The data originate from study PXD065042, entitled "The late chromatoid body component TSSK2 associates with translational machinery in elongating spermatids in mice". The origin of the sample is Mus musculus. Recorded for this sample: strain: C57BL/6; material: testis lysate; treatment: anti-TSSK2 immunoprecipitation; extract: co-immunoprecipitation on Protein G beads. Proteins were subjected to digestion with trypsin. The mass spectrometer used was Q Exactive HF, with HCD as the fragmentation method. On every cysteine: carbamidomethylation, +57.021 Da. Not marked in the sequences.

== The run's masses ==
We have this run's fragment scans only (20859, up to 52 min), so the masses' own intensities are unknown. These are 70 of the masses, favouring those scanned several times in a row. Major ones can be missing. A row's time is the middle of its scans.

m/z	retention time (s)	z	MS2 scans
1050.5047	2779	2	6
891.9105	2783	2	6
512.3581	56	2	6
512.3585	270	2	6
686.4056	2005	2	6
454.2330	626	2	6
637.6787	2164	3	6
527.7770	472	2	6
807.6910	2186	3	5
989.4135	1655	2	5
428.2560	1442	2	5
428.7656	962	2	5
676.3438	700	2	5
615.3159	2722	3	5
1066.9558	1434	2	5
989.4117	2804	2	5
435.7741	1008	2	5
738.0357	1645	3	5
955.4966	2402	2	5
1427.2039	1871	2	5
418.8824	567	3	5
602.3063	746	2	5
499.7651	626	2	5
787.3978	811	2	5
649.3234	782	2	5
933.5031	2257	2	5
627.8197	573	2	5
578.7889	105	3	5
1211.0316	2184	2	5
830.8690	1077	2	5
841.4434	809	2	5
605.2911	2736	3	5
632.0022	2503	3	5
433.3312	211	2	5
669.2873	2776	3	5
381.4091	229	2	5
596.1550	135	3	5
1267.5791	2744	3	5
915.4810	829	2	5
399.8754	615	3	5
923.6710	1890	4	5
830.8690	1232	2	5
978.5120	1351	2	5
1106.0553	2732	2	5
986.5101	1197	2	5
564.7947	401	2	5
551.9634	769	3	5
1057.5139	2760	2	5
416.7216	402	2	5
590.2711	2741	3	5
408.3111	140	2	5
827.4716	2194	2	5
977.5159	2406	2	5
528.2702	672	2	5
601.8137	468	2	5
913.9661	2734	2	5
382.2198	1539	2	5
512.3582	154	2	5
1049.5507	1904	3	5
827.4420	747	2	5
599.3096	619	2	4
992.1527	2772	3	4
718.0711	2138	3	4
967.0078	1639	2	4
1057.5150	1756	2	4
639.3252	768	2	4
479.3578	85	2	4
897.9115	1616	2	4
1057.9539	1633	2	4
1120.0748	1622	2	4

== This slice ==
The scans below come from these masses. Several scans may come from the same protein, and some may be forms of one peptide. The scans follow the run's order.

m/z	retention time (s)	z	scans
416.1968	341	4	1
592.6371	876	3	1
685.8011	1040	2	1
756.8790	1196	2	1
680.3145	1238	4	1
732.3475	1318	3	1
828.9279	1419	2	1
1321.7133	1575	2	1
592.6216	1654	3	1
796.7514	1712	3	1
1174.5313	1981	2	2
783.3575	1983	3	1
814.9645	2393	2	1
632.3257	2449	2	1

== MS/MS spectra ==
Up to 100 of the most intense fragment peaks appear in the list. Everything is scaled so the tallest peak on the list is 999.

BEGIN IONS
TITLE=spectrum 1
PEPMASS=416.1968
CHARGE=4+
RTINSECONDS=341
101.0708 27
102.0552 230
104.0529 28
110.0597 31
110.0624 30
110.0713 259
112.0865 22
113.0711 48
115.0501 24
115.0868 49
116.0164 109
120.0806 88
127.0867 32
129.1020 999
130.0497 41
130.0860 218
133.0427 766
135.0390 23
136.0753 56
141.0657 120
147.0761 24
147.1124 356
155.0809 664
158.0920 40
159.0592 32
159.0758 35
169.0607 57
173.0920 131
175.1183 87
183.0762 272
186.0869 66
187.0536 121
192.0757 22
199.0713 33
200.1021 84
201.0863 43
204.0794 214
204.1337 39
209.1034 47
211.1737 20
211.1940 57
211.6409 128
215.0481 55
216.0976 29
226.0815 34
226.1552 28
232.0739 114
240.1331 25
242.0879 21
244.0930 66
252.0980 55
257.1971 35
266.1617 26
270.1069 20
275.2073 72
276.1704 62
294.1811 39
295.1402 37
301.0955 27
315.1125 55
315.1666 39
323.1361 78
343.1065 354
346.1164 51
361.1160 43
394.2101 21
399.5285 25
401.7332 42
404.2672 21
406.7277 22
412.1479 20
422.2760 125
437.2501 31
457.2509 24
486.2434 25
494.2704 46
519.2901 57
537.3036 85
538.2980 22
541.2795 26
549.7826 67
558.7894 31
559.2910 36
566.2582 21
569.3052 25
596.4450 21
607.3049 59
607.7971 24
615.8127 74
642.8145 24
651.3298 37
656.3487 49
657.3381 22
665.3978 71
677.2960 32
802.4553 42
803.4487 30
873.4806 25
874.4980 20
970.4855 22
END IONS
Marked peaks:
* 147.11 = y1
* 275.21 = y2
* 422.28 = y3
* 211.64 = y3 2+
* 537.30 = y4
* 665.40 = y5
* 802.46 = y6
* 401.73 = y6 2+
* 437.25 = y7 2+
* 494.27 = y8 2+
* 558.79 = y9 2+
* 615.81 = y10 2+
* 651.33 = y11 2+
* 201.09 = b2
* 361.12 = b3
* 129.10 = y1-H2O
* 130.09 = y1-NH3
* 257.20 = y2-H2O
* 404.27 = y3-H2O
* 519.29 = y4-H2O
* 549.78 = y9-H2O 2+
* 607.30 = y10-NH3 2+
* 642.81 = y11-NH3 2+
* 183.08 = b2-H2O
* 343.11 = b3-H2O
* 102.06 = a1
* 173.09 = a2
* 346.12 = internal CAN
* 110.07 = Imm-H
* 120.08 = Imm-F
* 133.04 = Imm-C(cam)
* 559.29 = y9 2+ isotope
Proposed sequence: EACANENAHKDFKK (confidence 99%)
Protein: RNA-binding protein FXR1 (Fxr1, Q61584)

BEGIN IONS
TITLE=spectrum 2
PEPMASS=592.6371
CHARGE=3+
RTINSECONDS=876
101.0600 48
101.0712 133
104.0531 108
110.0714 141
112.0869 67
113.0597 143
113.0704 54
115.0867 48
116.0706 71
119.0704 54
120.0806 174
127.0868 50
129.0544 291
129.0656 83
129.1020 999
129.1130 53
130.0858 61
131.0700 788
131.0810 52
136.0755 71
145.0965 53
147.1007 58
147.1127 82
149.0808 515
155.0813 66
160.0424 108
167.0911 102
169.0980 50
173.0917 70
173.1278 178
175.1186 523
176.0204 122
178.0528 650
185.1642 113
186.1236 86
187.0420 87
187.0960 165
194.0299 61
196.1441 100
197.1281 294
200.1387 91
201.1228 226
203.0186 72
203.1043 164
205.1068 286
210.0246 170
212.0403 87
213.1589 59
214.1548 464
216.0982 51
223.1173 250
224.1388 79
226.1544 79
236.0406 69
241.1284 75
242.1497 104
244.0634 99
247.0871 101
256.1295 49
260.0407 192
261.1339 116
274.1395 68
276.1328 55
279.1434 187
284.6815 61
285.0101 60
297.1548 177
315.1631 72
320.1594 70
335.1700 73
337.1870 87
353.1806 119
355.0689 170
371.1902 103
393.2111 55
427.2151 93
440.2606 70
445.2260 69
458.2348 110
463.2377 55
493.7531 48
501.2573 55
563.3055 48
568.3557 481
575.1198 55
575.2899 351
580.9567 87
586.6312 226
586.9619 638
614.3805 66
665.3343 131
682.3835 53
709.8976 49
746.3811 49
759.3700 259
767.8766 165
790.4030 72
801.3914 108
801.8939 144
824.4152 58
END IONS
Marked peaks:
* 175.12 = y1
* 458.23 = y4
* 445.23 = y8 2+
* 493.75 = y9 2+
* 767.88 = y14 2+
* 824.42 = y15 2+
* 242.15 = b2
* 790.40 = b7
* 801.39 = b15 2+
* 665.33 = y12-NH3 2+
* 759.37 = y14-NH3 2+
* 224.14 = b2-H2O
* 101.07 = a1
* 214.15 = a2
* 586.63 = p-H2O 3+
* 586.96 = p-NH3 3+
* 104.05 = Imm-M
* 112.09 = Imm-R-NH3
* 120.08 = Imm-F
* 129.11 = Imm-R
* 801.89 = b15 2+ isotope
Proposed sequence: QIGMGFRPSSTRGPER (confidence 90%)
Protein: RNA-binding protein FXR1 (Fxr1, Q61584)

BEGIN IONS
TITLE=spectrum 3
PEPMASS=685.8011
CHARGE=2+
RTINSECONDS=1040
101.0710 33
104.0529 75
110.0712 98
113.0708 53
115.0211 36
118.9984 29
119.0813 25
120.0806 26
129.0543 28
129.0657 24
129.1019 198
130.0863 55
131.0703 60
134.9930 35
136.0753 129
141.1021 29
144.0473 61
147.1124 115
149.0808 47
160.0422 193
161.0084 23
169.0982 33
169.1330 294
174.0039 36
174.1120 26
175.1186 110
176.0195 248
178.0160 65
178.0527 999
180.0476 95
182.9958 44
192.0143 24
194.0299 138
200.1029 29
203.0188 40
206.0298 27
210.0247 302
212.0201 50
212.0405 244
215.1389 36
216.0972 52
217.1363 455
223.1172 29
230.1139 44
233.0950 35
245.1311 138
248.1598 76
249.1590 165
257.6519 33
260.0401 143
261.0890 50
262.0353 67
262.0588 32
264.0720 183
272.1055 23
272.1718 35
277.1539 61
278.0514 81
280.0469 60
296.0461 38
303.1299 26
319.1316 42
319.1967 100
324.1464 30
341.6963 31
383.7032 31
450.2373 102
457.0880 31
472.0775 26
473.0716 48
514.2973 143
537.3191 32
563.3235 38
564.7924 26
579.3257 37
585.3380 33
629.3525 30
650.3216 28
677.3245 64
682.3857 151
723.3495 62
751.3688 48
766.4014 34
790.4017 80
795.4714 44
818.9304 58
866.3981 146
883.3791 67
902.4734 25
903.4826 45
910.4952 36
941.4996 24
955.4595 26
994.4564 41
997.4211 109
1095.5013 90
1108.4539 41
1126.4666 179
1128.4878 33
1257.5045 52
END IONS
Marked peaks:
* 147.11 = y1
* 248.16 = y2
* 319.20 = y3
* 450.24 = y4
* 563.32 = y5
* 723.35 = y6
* 883.38 = y7
* 997.42 = y8
* 1126.47 = y9
* 1257.50 = y10
* 245.13 = b2
* 129.10 = y1-H2O
* 130.09 = y1-NH3
* 1108.45 = y9-H2O
* 217.14 = a2
* 104.05 = Imm-M
Proposed sequence: IMENCCLMATK (confidence 99%)
Protein: Tetratricopeptide repeat protein 21B (Ttc21b, Q0HA38)

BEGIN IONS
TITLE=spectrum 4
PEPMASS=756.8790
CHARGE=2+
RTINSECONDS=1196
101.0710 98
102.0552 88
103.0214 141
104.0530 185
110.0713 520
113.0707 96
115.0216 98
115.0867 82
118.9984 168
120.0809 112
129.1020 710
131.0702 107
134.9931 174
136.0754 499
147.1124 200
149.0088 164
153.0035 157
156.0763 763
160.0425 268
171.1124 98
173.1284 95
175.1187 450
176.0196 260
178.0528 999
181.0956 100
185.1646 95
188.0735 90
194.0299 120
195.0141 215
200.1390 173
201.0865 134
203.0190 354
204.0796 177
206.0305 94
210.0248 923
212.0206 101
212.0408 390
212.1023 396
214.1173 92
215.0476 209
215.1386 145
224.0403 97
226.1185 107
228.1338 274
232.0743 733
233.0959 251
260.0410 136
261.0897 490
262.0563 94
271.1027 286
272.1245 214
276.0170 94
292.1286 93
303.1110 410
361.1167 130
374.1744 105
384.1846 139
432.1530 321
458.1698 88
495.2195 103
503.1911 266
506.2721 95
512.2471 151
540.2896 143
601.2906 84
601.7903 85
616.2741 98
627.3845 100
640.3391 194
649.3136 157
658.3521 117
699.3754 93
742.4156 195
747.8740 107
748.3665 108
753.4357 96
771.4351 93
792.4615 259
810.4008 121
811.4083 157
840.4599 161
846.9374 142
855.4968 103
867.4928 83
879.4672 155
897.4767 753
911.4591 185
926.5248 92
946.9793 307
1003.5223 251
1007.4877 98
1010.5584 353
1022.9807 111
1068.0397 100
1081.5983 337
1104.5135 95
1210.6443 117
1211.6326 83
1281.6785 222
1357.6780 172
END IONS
Marked peaks:
* 156.08 = y1
* 271.10 = y2
* 384.18 = y3
* 512.25 = y4
* 640.34 = y5
* 840.46 = y7
* 897.48 = y8
* 1010.56 = y9
* 1081.60 = y10
* 1210.64 = y11
* 1281.68 = y12
* 232.07 = b2
* 303.11 = b3
* 432.15 = b4
* 503.19 = b5
* 616.27 = b6
* 1357.68 = b13
* 495.22 = y4-NH3
* 879.47 = y8-H2O
* 204.08 = a2
* 747.87 = p-H2O 2+
* 748.37 = p-NH3 2+
* 272.12 = internal AEA
* 361.12 = internal CAE
* 101.07 = Imm-Q
* 102.06 = Imm-E
* 110.07 = Imm-H
Proposed sequence: ACAEALGSLKQLDH (confidence 99%)
Protein: Protein ZNRD2 (Znrd2, P56873)

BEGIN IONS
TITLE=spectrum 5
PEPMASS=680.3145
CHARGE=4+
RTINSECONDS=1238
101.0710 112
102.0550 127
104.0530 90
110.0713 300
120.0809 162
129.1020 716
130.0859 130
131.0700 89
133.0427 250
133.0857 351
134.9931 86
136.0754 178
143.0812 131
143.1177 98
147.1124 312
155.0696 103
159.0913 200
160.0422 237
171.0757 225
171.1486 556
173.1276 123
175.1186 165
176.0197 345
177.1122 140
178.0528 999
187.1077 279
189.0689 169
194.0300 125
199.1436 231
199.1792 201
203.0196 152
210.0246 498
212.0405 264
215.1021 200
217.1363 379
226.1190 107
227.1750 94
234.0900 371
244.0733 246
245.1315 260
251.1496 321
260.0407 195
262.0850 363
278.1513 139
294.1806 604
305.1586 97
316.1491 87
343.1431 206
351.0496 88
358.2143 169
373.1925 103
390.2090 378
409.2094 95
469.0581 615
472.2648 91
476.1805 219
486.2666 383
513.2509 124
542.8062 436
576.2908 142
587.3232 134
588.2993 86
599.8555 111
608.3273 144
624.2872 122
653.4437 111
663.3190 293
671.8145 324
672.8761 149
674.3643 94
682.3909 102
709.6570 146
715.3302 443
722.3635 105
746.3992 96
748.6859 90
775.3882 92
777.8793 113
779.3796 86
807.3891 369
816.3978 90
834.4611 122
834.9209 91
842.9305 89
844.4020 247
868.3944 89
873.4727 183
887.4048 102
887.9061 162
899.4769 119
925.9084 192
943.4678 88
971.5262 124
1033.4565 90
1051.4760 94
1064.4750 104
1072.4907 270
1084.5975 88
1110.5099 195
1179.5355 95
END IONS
Marked peaks:
* 147.11 = y1
* 294.18 = y2
* 409.21 = y3
* 674.36 = y5
* 1072.49 = y18 2+
* 715.33 = y18 3+
* 1179.54 = y20 2+
* 262.09 = b2
* 476.18 = b4
* 129.10 = y1-H2O
* 130.09 = y1-NH3
* 244.07 = b2-H2O
* 343.14 = b3-H2O
* 133.04 = a1
* 234.09 = a2
* 316.15 = internal TVD
* 102.06 = Imm-E
* 110.07 = Imm-H
* 120.08 = Imm-F
Proposed sequence: CTVDVPEDLREACANENAHKDFK (confidence 90%)
Protein: RNA-binding protein FXR1 (Fxr1, Q61584)
Further peaks fit a co-eluting peptide: NNRQPYAVSELAGHQTSAESWGTGR/4 at m/z 679.83, with y1 175.12, y4 390.21, b4 513.25, y5 576.29, y6 663.32, b7 844.40, b8 943.47, y10 1051.48

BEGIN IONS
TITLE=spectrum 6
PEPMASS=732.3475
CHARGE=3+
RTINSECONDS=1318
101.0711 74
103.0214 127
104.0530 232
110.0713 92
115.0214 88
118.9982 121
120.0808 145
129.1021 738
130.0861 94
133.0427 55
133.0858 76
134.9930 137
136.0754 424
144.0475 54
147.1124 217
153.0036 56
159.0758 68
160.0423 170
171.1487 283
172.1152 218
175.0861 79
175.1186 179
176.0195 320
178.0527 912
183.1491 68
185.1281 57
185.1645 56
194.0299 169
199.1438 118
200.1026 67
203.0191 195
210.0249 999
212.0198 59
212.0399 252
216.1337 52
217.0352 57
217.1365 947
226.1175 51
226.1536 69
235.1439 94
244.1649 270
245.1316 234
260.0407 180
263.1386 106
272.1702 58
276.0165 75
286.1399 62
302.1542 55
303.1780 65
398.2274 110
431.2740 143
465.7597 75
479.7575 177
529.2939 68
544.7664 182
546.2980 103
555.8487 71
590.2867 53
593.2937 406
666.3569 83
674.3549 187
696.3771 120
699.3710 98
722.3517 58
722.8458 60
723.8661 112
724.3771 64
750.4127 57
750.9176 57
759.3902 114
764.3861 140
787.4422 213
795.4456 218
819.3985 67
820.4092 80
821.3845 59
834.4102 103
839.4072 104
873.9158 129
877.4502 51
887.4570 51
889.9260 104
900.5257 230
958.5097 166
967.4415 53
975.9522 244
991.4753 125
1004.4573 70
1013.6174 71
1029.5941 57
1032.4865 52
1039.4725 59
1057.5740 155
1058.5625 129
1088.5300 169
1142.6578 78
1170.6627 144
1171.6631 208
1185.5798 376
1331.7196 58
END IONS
Marked peaks:
* 175.12 = y1
* 303.18 = y2
* 431.27 = y3
* 546.30 = y4
* 674.35 = y5
* 787.44 = y6
* 900.53 = y7
* 1013.62 = y8
* 1171.66 = y10
* 1331.72 = y11
* 666.36 = y11 2+
* 723.87 = y12 2+
* 759.39 = y13 2+
* 839.41 = y14 2+
* 889.93 = y15 2+
* 975.95 = y17 2+
* 1032.49 = y18 2+
* 245.13 = b2
* 302.15 = b3
* 967.44 = y17-NH3 2+
* 217.14 = a2
* 286.14 = internal LGD
* 101.07 = Imm-Q
* 104.05 = Imm-M
* 133.04 = Imm-C(cam)
Proposed sequence: MLGDTCADCGTILLQDKQR (confidence 99%)
Protein: Protein ZNRD2 (Znrd2, P56873)

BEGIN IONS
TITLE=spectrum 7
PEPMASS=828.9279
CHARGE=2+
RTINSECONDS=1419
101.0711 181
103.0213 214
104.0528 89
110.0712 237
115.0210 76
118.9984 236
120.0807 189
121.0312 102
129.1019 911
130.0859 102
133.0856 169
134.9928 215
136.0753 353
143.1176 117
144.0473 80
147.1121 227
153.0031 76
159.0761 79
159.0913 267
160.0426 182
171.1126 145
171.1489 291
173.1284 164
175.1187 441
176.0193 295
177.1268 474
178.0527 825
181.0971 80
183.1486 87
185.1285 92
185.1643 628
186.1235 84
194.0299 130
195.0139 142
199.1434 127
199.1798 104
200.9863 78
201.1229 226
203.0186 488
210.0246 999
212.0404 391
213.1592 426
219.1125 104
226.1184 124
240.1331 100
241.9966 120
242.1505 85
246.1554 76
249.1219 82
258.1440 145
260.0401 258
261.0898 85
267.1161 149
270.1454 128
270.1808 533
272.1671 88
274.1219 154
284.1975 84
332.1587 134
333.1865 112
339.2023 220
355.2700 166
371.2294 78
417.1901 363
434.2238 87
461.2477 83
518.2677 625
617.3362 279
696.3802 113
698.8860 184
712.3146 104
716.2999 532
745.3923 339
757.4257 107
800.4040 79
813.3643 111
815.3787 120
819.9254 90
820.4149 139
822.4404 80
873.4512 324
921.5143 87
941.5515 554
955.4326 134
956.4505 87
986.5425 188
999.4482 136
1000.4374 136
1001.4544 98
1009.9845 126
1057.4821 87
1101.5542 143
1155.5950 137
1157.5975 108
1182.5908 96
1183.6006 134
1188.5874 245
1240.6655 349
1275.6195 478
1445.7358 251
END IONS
Marked peaks:
* 175.12 = y1
* 246.16 = y2
* 757.43 = y7
* 941.55 = y9
* 1240.67 = y12
* 698.89 = y13 2+
* 261.09 = b2
* 417.19 = b3
* 716.30 = b6
* 819.93 = p-H2O 2+
* 820.41 = p-NH3 2+
* 101.07 = Imm-Q
* 104.05 = Imm-M
Proposed sequence: MERPSDAIAALQQAR (confidence 90%)
Protein: Tetratricopeptide repeat protein 21B (Ttc21b, Q0HA38)
Further peaks fit a co-eluting peptide: VIGLSSDLQQVGGASAR/2 at m/z 829.45, with b2 213.16, b3 270.18, y3 333.19, y5 461.25, y6 518.27, y7 617.34, y8 745.39, y9 873.45, y10 986.54, y12 1188.59, y13 1275.62, y15 1445.74

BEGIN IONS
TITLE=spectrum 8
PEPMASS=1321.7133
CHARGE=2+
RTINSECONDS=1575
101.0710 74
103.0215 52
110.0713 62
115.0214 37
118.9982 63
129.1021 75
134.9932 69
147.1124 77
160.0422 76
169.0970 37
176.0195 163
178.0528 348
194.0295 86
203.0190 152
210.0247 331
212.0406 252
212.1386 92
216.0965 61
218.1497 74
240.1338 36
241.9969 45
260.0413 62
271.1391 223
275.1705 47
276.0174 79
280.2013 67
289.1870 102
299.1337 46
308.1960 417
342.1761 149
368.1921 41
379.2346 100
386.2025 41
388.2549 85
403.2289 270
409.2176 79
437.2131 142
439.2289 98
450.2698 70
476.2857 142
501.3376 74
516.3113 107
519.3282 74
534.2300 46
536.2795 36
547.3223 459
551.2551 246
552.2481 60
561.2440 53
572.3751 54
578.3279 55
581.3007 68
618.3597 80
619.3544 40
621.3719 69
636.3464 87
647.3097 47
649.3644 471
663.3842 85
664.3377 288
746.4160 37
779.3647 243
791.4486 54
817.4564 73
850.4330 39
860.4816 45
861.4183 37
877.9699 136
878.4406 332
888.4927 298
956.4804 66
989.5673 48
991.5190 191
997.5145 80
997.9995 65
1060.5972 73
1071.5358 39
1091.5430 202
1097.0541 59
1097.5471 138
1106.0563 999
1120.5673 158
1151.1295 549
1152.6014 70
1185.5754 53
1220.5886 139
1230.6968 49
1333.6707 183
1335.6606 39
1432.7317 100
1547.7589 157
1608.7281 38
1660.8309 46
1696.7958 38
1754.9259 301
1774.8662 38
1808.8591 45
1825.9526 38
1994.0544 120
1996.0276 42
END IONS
Marked peaks:
* 147.11 = y1
* 275.17 = y2
* 388.25 = y3
* 501.34 = y4
* 572.38 = y5
* 989.57 = y9
* 1060.60 = y10
* 1230.70 = y12
* 1754.93 = y17
* 877.97 = y17 2+
* 1825.95 = y18
* 1994.05 = y20
* 1151.13 = y23 2+
* 271.14 = b3
* 342.18 = b4
* 439.23 = b5
* 536.28 = b6
* 649.36 = b7
* 746.42 = b8
* 817.46 = b9
* 888.49 = b10
* 129.10 = y1-H2O
* 621.37 = a7
* 240.13 = internal PAA
* 308.20 = internal PPL
* 368.19 = internal AQAP
* 379.23 = internal APPL
* 450.27 = internal PLPAA
* 476.29 = internal PPLPA
* 547.32 = internal PPLPAA
* 101.07 = Imm-Q
Proposed sequence: AAQAPPLPAAPPNTDAVASTQTALLQK (confidence 99%)
Protein: Protein ZNRD2 (Znrd2, P56873)

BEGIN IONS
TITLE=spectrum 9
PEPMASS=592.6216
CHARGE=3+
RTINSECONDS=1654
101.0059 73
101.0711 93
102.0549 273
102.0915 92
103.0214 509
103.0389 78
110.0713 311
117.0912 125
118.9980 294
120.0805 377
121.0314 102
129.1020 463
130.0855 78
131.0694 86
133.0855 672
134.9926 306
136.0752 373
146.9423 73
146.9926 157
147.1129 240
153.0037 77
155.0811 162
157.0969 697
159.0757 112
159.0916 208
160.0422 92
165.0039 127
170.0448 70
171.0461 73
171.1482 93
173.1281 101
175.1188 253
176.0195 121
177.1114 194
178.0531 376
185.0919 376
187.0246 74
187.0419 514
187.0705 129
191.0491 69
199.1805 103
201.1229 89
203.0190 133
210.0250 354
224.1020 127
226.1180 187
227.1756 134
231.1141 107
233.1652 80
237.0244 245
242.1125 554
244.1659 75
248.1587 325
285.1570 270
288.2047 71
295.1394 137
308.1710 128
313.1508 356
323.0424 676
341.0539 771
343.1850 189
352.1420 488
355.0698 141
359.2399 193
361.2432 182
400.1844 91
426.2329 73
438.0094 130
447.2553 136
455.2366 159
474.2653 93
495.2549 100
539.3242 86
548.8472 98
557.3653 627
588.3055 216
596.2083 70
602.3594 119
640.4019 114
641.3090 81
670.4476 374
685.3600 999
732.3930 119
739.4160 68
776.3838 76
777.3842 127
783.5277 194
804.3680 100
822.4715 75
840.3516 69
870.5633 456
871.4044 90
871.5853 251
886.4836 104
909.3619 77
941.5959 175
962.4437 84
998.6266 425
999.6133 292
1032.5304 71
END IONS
Marked peaks:
* 175.12 = y1
* 288.20 = y2
* 359.24 = y3
* 474.27 = y4
* 588.31 = y5
* 685.36 = y6
* 343.19 = y6 2+
* 308.17 = b3
* 455.24 = b4
* 641.31 = b5
* 804.37 = b6
* 962.44 = b8
* 776.38 = a6
* 102.05 = Imm-E
* 110.07 = Imm-H
* 120.08 = Imm-F
* 136.08 = Imm-Y
* 159.09 = Imm-W
Proposed sequence: GLHFWYTGEPNDALR (confidence 99%)
Protein: Tetratricopeptide repeat protein 21B (Ttc21b, Q0HA38)
Further peaks fit a co-eluting peptide: SPGASLLPVLTK/2 at m/z 591.86, with y1 147.11, b2 185.09, b3 242.11, y2 248.16, b4 313.15, y3 361.24, b5 400.18, y5 557.37, y6 670.45, y7 783.53, b9 822.47, y8 870.56, y9 941.60, y10 998.63

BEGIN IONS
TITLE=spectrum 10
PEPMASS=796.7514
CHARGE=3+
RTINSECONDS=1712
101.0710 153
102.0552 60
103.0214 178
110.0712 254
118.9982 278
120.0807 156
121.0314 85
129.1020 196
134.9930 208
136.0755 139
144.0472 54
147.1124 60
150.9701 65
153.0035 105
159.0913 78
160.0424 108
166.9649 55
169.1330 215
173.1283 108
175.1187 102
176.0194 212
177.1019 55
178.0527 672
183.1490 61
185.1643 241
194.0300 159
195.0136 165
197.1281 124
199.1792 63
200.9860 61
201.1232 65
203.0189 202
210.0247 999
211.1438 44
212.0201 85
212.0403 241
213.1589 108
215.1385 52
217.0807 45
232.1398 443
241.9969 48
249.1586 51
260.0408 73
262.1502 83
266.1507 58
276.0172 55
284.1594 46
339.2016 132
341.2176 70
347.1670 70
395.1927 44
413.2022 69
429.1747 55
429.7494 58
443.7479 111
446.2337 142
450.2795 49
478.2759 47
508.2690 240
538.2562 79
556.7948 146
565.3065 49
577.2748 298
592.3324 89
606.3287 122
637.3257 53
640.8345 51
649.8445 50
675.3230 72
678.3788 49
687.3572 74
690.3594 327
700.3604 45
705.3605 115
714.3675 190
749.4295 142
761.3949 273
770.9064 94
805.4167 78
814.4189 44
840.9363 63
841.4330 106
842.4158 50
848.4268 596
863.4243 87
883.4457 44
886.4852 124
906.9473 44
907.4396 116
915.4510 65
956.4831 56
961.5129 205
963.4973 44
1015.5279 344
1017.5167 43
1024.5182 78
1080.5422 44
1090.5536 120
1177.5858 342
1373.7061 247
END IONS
Marked peaks:
* 175.12 = y1
* 232.14 = y2
* 347.17 = y3
* 446.23 = y4
* 577.27 = y5
* 690.36 = y6
* 761.39 = y7
* 848.43 = y8
* 961.51 = y9
* 1090.55 = y10
* 1177.59 = y11
* 1373.71 = y13
* 687.36 = y13 2+
* 1024.52 = y19 2+
* 213.16 = b2
* 341.22 = b3
* 478.28 = b4
* 565.31 = b5
* 749.43 = b7
* 886.49 = b8
* 443.75 = b8 2+
* 1015.53 = b9
* 508.27 = b9 2+
* 556.79 = b10 2+
* 606.33 = b11 2+
* 649.84 = b12 2+
* 714.37 = b13 2+
* 770.91 = b14 2+
* 814.42 = b15 2+
* 640.83 = b12-H2O 2+
* 705.36 = b13-H2O 2+
* 805.42 = b15-H2O 2+
* 840.94 = b16-H2O 2+
* 841.43 = b16-NH3 2+
* 963.50 = b18-NH3 2+
* 185.16 = a2
* 450.28 = a4
* 169.13 = internal PV-CO
* 173.13 = internal SL-CO
* 197.13 = internal PV
* 201.12 = internal SL
* 217.08 = internal SE
* 266.15 = internal PVS-H2O
* 284.16 = internal PVS
* 413.20 = internal EPVS
* 101.07 = Imm-Q
* 102.06 = Imm-E
* 110.07 = Imm-H
Proposed sequence: VLQHSLAHEPVSELSALMVDGR (confidence 99%)
Protein: Tetratricopeptide repeat protein 21B (Ttc21b, Q0HA38)

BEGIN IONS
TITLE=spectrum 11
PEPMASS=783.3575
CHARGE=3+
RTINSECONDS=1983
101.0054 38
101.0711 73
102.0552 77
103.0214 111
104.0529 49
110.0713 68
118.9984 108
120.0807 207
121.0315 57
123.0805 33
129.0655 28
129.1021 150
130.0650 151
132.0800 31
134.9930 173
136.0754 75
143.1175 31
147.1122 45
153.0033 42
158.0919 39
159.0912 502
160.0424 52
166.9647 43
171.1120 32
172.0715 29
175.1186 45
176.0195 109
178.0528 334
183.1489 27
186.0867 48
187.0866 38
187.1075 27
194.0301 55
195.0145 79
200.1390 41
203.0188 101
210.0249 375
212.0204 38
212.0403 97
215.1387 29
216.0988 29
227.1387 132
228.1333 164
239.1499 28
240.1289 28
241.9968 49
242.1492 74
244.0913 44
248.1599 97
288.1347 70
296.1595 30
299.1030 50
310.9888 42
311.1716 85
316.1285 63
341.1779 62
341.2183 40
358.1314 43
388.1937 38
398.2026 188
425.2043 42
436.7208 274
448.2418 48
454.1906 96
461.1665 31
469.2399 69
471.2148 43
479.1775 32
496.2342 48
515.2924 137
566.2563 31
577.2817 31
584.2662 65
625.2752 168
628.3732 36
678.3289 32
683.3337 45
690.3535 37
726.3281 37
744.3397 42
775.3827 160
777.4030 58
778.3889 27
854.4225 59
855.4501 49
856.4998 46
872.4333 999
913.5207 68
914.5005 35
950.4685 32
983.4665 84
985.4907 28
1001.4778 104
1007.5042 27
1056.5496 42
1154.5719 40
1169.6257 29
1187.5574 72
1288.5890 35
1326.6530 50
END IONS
Marked peaks:
* 147.11 = y1
* 248.16 = y2
* 448.24 = y4
* 577.28 = y5
* 678.33 = y6
* 775.38 = y7
* 388.19 = y7 2+
* 872.43 = y8
* 436.72 = y8 2+
* 1001.48 = y9
* 1187.56 = y10
* 227.14 = b2
* 341.18 = b3
* 398.20 = b4
* 469.24 = b5
* 584.27 = b6
* 683.33 = b7
* 129.10 = y1-H2O
* 854.42 = y8-H2O
* 983.47 = y9-H2O
* 566.26 = b6-H2O
* 101.07 = internal GA-CO
* 129.07 = internal GA
* 172.07 = internal NG
* 200.14 = internal LN-CO
* 228.13 = internal LN
* 244.09 = internal GAD
* 288.13 = internal TW
* 296.16 = internal PPT
* 316.13 = internal WE
* 425.20 = internal EPPT
* 479.18 = internal DDFT
* 102.06 = Imm-E
* 120.08 = Imm-F
* 159.09 = Imm-W
Proposed sequence: [Acetyl]-ALNGADVDDFTWEPPTEAETK (confidence 99%)
Protein: Protein ZNRD2 (Znrd2, P56873)

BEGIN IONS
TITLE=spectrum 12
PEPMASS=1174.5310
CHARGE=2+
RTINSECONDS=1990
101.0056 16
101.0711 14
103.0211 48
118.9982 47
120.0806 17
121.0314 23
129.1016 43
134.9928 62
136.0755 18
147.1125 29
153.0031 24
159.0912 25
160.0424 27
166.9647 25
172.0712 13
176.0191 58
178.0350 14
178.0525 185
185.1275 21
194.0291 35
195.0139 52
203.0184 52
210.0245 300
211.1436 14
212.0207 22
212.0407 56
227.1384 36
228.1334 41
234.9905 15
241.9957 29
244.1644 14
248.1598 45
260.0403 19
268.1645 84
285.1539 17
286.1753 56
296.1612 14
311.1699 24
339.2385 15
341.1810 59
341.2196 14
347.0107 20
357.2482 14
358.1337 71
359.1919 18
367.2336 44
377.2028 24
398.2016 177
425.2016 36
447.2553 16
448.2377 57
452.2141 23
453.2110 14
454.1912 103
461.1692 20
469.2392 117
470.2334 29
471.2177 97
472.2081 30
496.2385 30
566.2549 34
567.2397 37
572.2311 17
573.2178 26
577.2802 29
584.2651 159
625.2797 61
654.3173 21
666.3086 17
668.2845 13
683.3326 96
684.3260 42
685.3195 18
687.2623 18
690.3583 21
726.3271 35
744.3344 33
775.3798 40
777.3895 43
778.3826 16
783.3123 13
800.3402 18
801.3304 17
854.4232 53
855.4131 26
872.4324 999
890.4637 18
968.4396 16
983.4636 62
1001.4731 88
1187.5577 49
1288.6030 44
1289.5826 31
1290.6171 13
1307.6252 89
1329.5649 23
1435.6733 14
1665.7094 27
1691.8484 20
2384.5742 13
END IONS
Same neutral mass as scan 11, in a different charge state and at about the same time. Shared peaks include that scan's y1, y2, y4, y5, y7, y8, y9 and y10.
Marked peaks:
* 147.11 = y1
* 248.16 = y2
* 377.20 = y3
* 448.24 = y4
* 577.28 = y5
* 775.38 = y7
* 872.43 = y8
* 1001.47 = y9
* 1187.56 = y10
* 1288.60 = y11
* 1435.67 = y12
* 1665.71 = y14
* 227.14 = b2
* 341.18 = b3
* 398.20 = b4
* 469.24 = b5
* 584.27 = b6
* 683.33 = b7
* 129.10 = y1-H2O
* 359.19 = y3-H2O
* 854.42 = y8-H2O
* 855.41 = y8-NH3
* 983.46 = y9-H2O
* 452.21 = b5-NH3
* 566.25 = b6-H2O
* 567.24 = b6-NH3
* 666.31 = b7-NH3
* 1329.56 = b12-H2O
* 172.07 = internal NG
* 228.13 = internal LN
* 285.15 = internal LNG
* 296.16 = internal PPT
* 358.13 = internal NGAD
* 425.20 = internal EPPT
* 496.24 = internal PPTEA
* 625.28 = internal PPTEAE
* 120.08 = Imm-F
* 159.09 = Imm-W
Proposed sequence: [Acetyl]-ALNGADVDDFTWEPPTEAETK (confidence 99%)
Protein: Protein ZNRD2 (Znrd2, P56873)

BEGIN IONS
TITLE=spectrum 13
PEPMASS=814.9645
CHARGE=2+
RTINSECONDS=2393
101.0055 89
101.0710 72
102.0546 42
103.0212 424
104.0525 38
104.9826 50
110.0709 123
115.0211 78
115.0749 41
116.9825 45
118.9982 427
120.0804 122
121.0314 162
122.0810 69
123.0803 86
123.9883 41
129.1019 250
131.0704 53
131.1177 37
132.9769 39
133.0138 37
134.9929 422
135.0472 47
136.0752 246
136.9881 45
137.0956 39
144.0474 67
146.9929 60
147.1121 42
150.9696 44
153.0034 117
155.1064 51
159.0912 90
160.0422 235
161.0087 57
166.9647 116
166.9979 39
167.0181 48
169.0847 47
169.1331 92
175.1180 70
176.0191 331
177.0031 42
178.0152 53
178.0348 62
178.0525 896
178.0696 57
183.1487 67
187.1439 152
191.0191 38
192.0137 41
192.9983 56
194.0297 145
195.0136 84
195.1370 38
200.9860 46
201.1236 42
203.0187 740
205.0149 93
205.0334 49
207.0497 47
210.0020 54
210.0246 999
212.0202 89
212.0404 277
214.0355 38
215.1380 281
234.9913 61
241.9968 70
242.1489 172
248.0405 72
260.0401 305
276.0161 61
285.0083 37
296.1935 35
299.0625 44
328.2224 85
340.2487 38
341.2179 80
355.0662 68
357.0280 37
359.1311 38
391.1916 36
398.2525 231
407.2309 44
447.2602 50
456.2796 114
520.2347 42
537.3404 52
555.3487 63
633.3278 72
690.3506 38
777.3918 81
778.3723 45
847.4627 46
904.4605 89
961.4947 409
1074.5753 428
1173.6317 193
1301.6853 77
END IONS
Marked peaks:
* 175.12 = y1
* 391.19 = y3
* 520.23 = y4
* 904.46 = y8
* 961.49 = y9
* 1074.58 = y10
* 1173.63 = y11
* 215.14 = b2
* 328.22 = b3
* 456.28 = b4
* 555.35 = b5
* 537.34 = b5-H2O
* 187.14 = a2
* 101.07 = Imm-Q
* 102.05 = Imm-E
Proposed sequence: TLLQVLGGTLLESER (confidence 99%)
Protein: Nucleolar protein 9 (Nop9, Q8BMC4)

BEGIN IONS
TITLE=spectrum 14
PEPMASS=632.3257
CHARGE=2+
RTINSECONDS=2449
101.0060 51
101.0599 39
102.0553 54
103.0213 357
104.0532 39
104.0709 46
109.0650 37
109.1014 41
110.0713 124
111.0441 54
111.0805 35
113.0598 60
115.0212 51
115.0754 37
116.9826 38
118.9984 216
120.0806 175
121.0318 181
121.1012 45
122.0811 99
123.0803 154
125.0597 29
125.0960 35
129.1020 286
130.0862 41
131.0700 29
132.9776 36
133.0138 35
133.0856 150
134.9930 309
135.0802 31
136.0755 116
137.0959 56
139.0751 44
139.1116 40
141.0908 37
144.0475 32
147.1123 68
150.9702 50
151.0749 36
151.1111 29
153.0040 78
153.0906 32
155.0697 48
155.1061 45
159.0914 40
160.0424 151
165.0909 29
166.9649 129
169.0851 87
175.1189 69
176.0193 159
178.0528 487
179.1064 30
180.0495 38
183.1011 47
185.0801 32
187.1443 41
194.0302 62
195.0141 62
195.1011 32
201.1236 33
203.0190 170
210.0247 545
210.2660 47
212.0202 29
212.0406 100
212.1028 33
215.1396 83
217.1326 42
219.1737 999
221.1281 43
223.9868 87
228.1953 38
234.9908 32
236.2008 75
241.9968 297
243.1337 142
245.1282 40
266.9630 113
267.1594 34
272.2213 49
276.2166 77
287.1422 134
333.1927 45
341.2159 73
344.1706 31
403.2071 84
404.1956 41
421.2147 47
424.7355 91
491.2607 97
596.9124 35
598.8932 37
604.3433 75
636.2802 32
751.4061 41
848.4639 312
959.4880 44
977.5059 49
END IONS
Marked peaks:
* 147.11 = y1
* 333.19 = y2
* 491.26 = y4
* 604.34 = y5
* 751.41 = y6
* 848.46 = y7
* 424.74 = y7 2+
* 977.51 = y8
* 287.14 = b2
* 129.10 = y1-H2O
* 130.09 = y1-NH3
* 959.49 = y8-H2O
* 102.06 = Imm-E
* 104.05 = Imm-M
* 120.08 = Imm-F
* 159.09 = Imm-W
Proposed sequence: [Acetyl]-MIEPFLGTWK (confidence 90%)
Protein: Fatty acid-binding protein 9 (Fabp9, O08716)

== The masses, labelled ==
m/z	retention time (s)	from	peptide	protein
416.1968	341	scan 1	EACANENAHKDFKK	Fxr1
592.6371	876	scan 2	QIGMGFRPSSTRGPER	Fxr1
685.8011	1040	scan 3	IMENCCLMATK	Ttc21b
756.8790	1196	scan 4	ACAEALGSLKQLDH	Znrd2
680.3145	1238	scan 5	CTVDVPEDLREACANENAHKDFK	Fxr1
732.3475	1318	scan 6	MLGDTCADCGTILLQDKQR	Znrd2
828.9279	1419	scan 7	MERPSDAIAALQQAR	Ttc21b
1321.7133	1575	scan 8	AAQAPPLPAAPPNTDAVASTQTALLQK	Znrd2
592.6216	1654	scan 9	GLHFWYTGEPNDALR	Ttc21b
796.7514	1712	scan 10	VLQHSLAHEPVSELSALMVDGR	Ttc21b
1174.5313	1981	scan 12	[Acetyl]-ALNGADVDDFTWEPPTEAETK	Znrd2
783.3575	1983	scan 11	[Acetyl]-ALNGADVDDFTWEPPTEAETK	Znrd2
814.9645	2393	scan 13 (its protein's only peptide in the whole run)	TLLQVLGGTLLESER	Nop9 (rests on one peptide)
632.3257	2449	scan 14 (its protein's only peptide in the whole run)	[Acetyl]-MIEPFLGTWK	Fabp9 (rests on one peptide)

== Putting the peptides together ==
- Scans 1, 2 and 5: 3 peptides of RNA-binding protein FXR1 (Fxr1, Q61584). These scans cover residues 129-152 and 377-392 of its 677 residues.
- Scans 3, 7, 9 and 10: 4 peptides of Tetratricopeptide repeat protein 21B (Ttc21b, Q0HA38). These scans cover residues 810-831, 843-857, 1029-1043 and 1123-1133 of its 1315 residues.
- Scans 4, 6, 8, 11 and 12: 4 peptides of Protein ZNRD2 (Znrd2, P56873). These scans cover residues 2-22, 48-66, 134-160 and 186-199 of its 199 residues.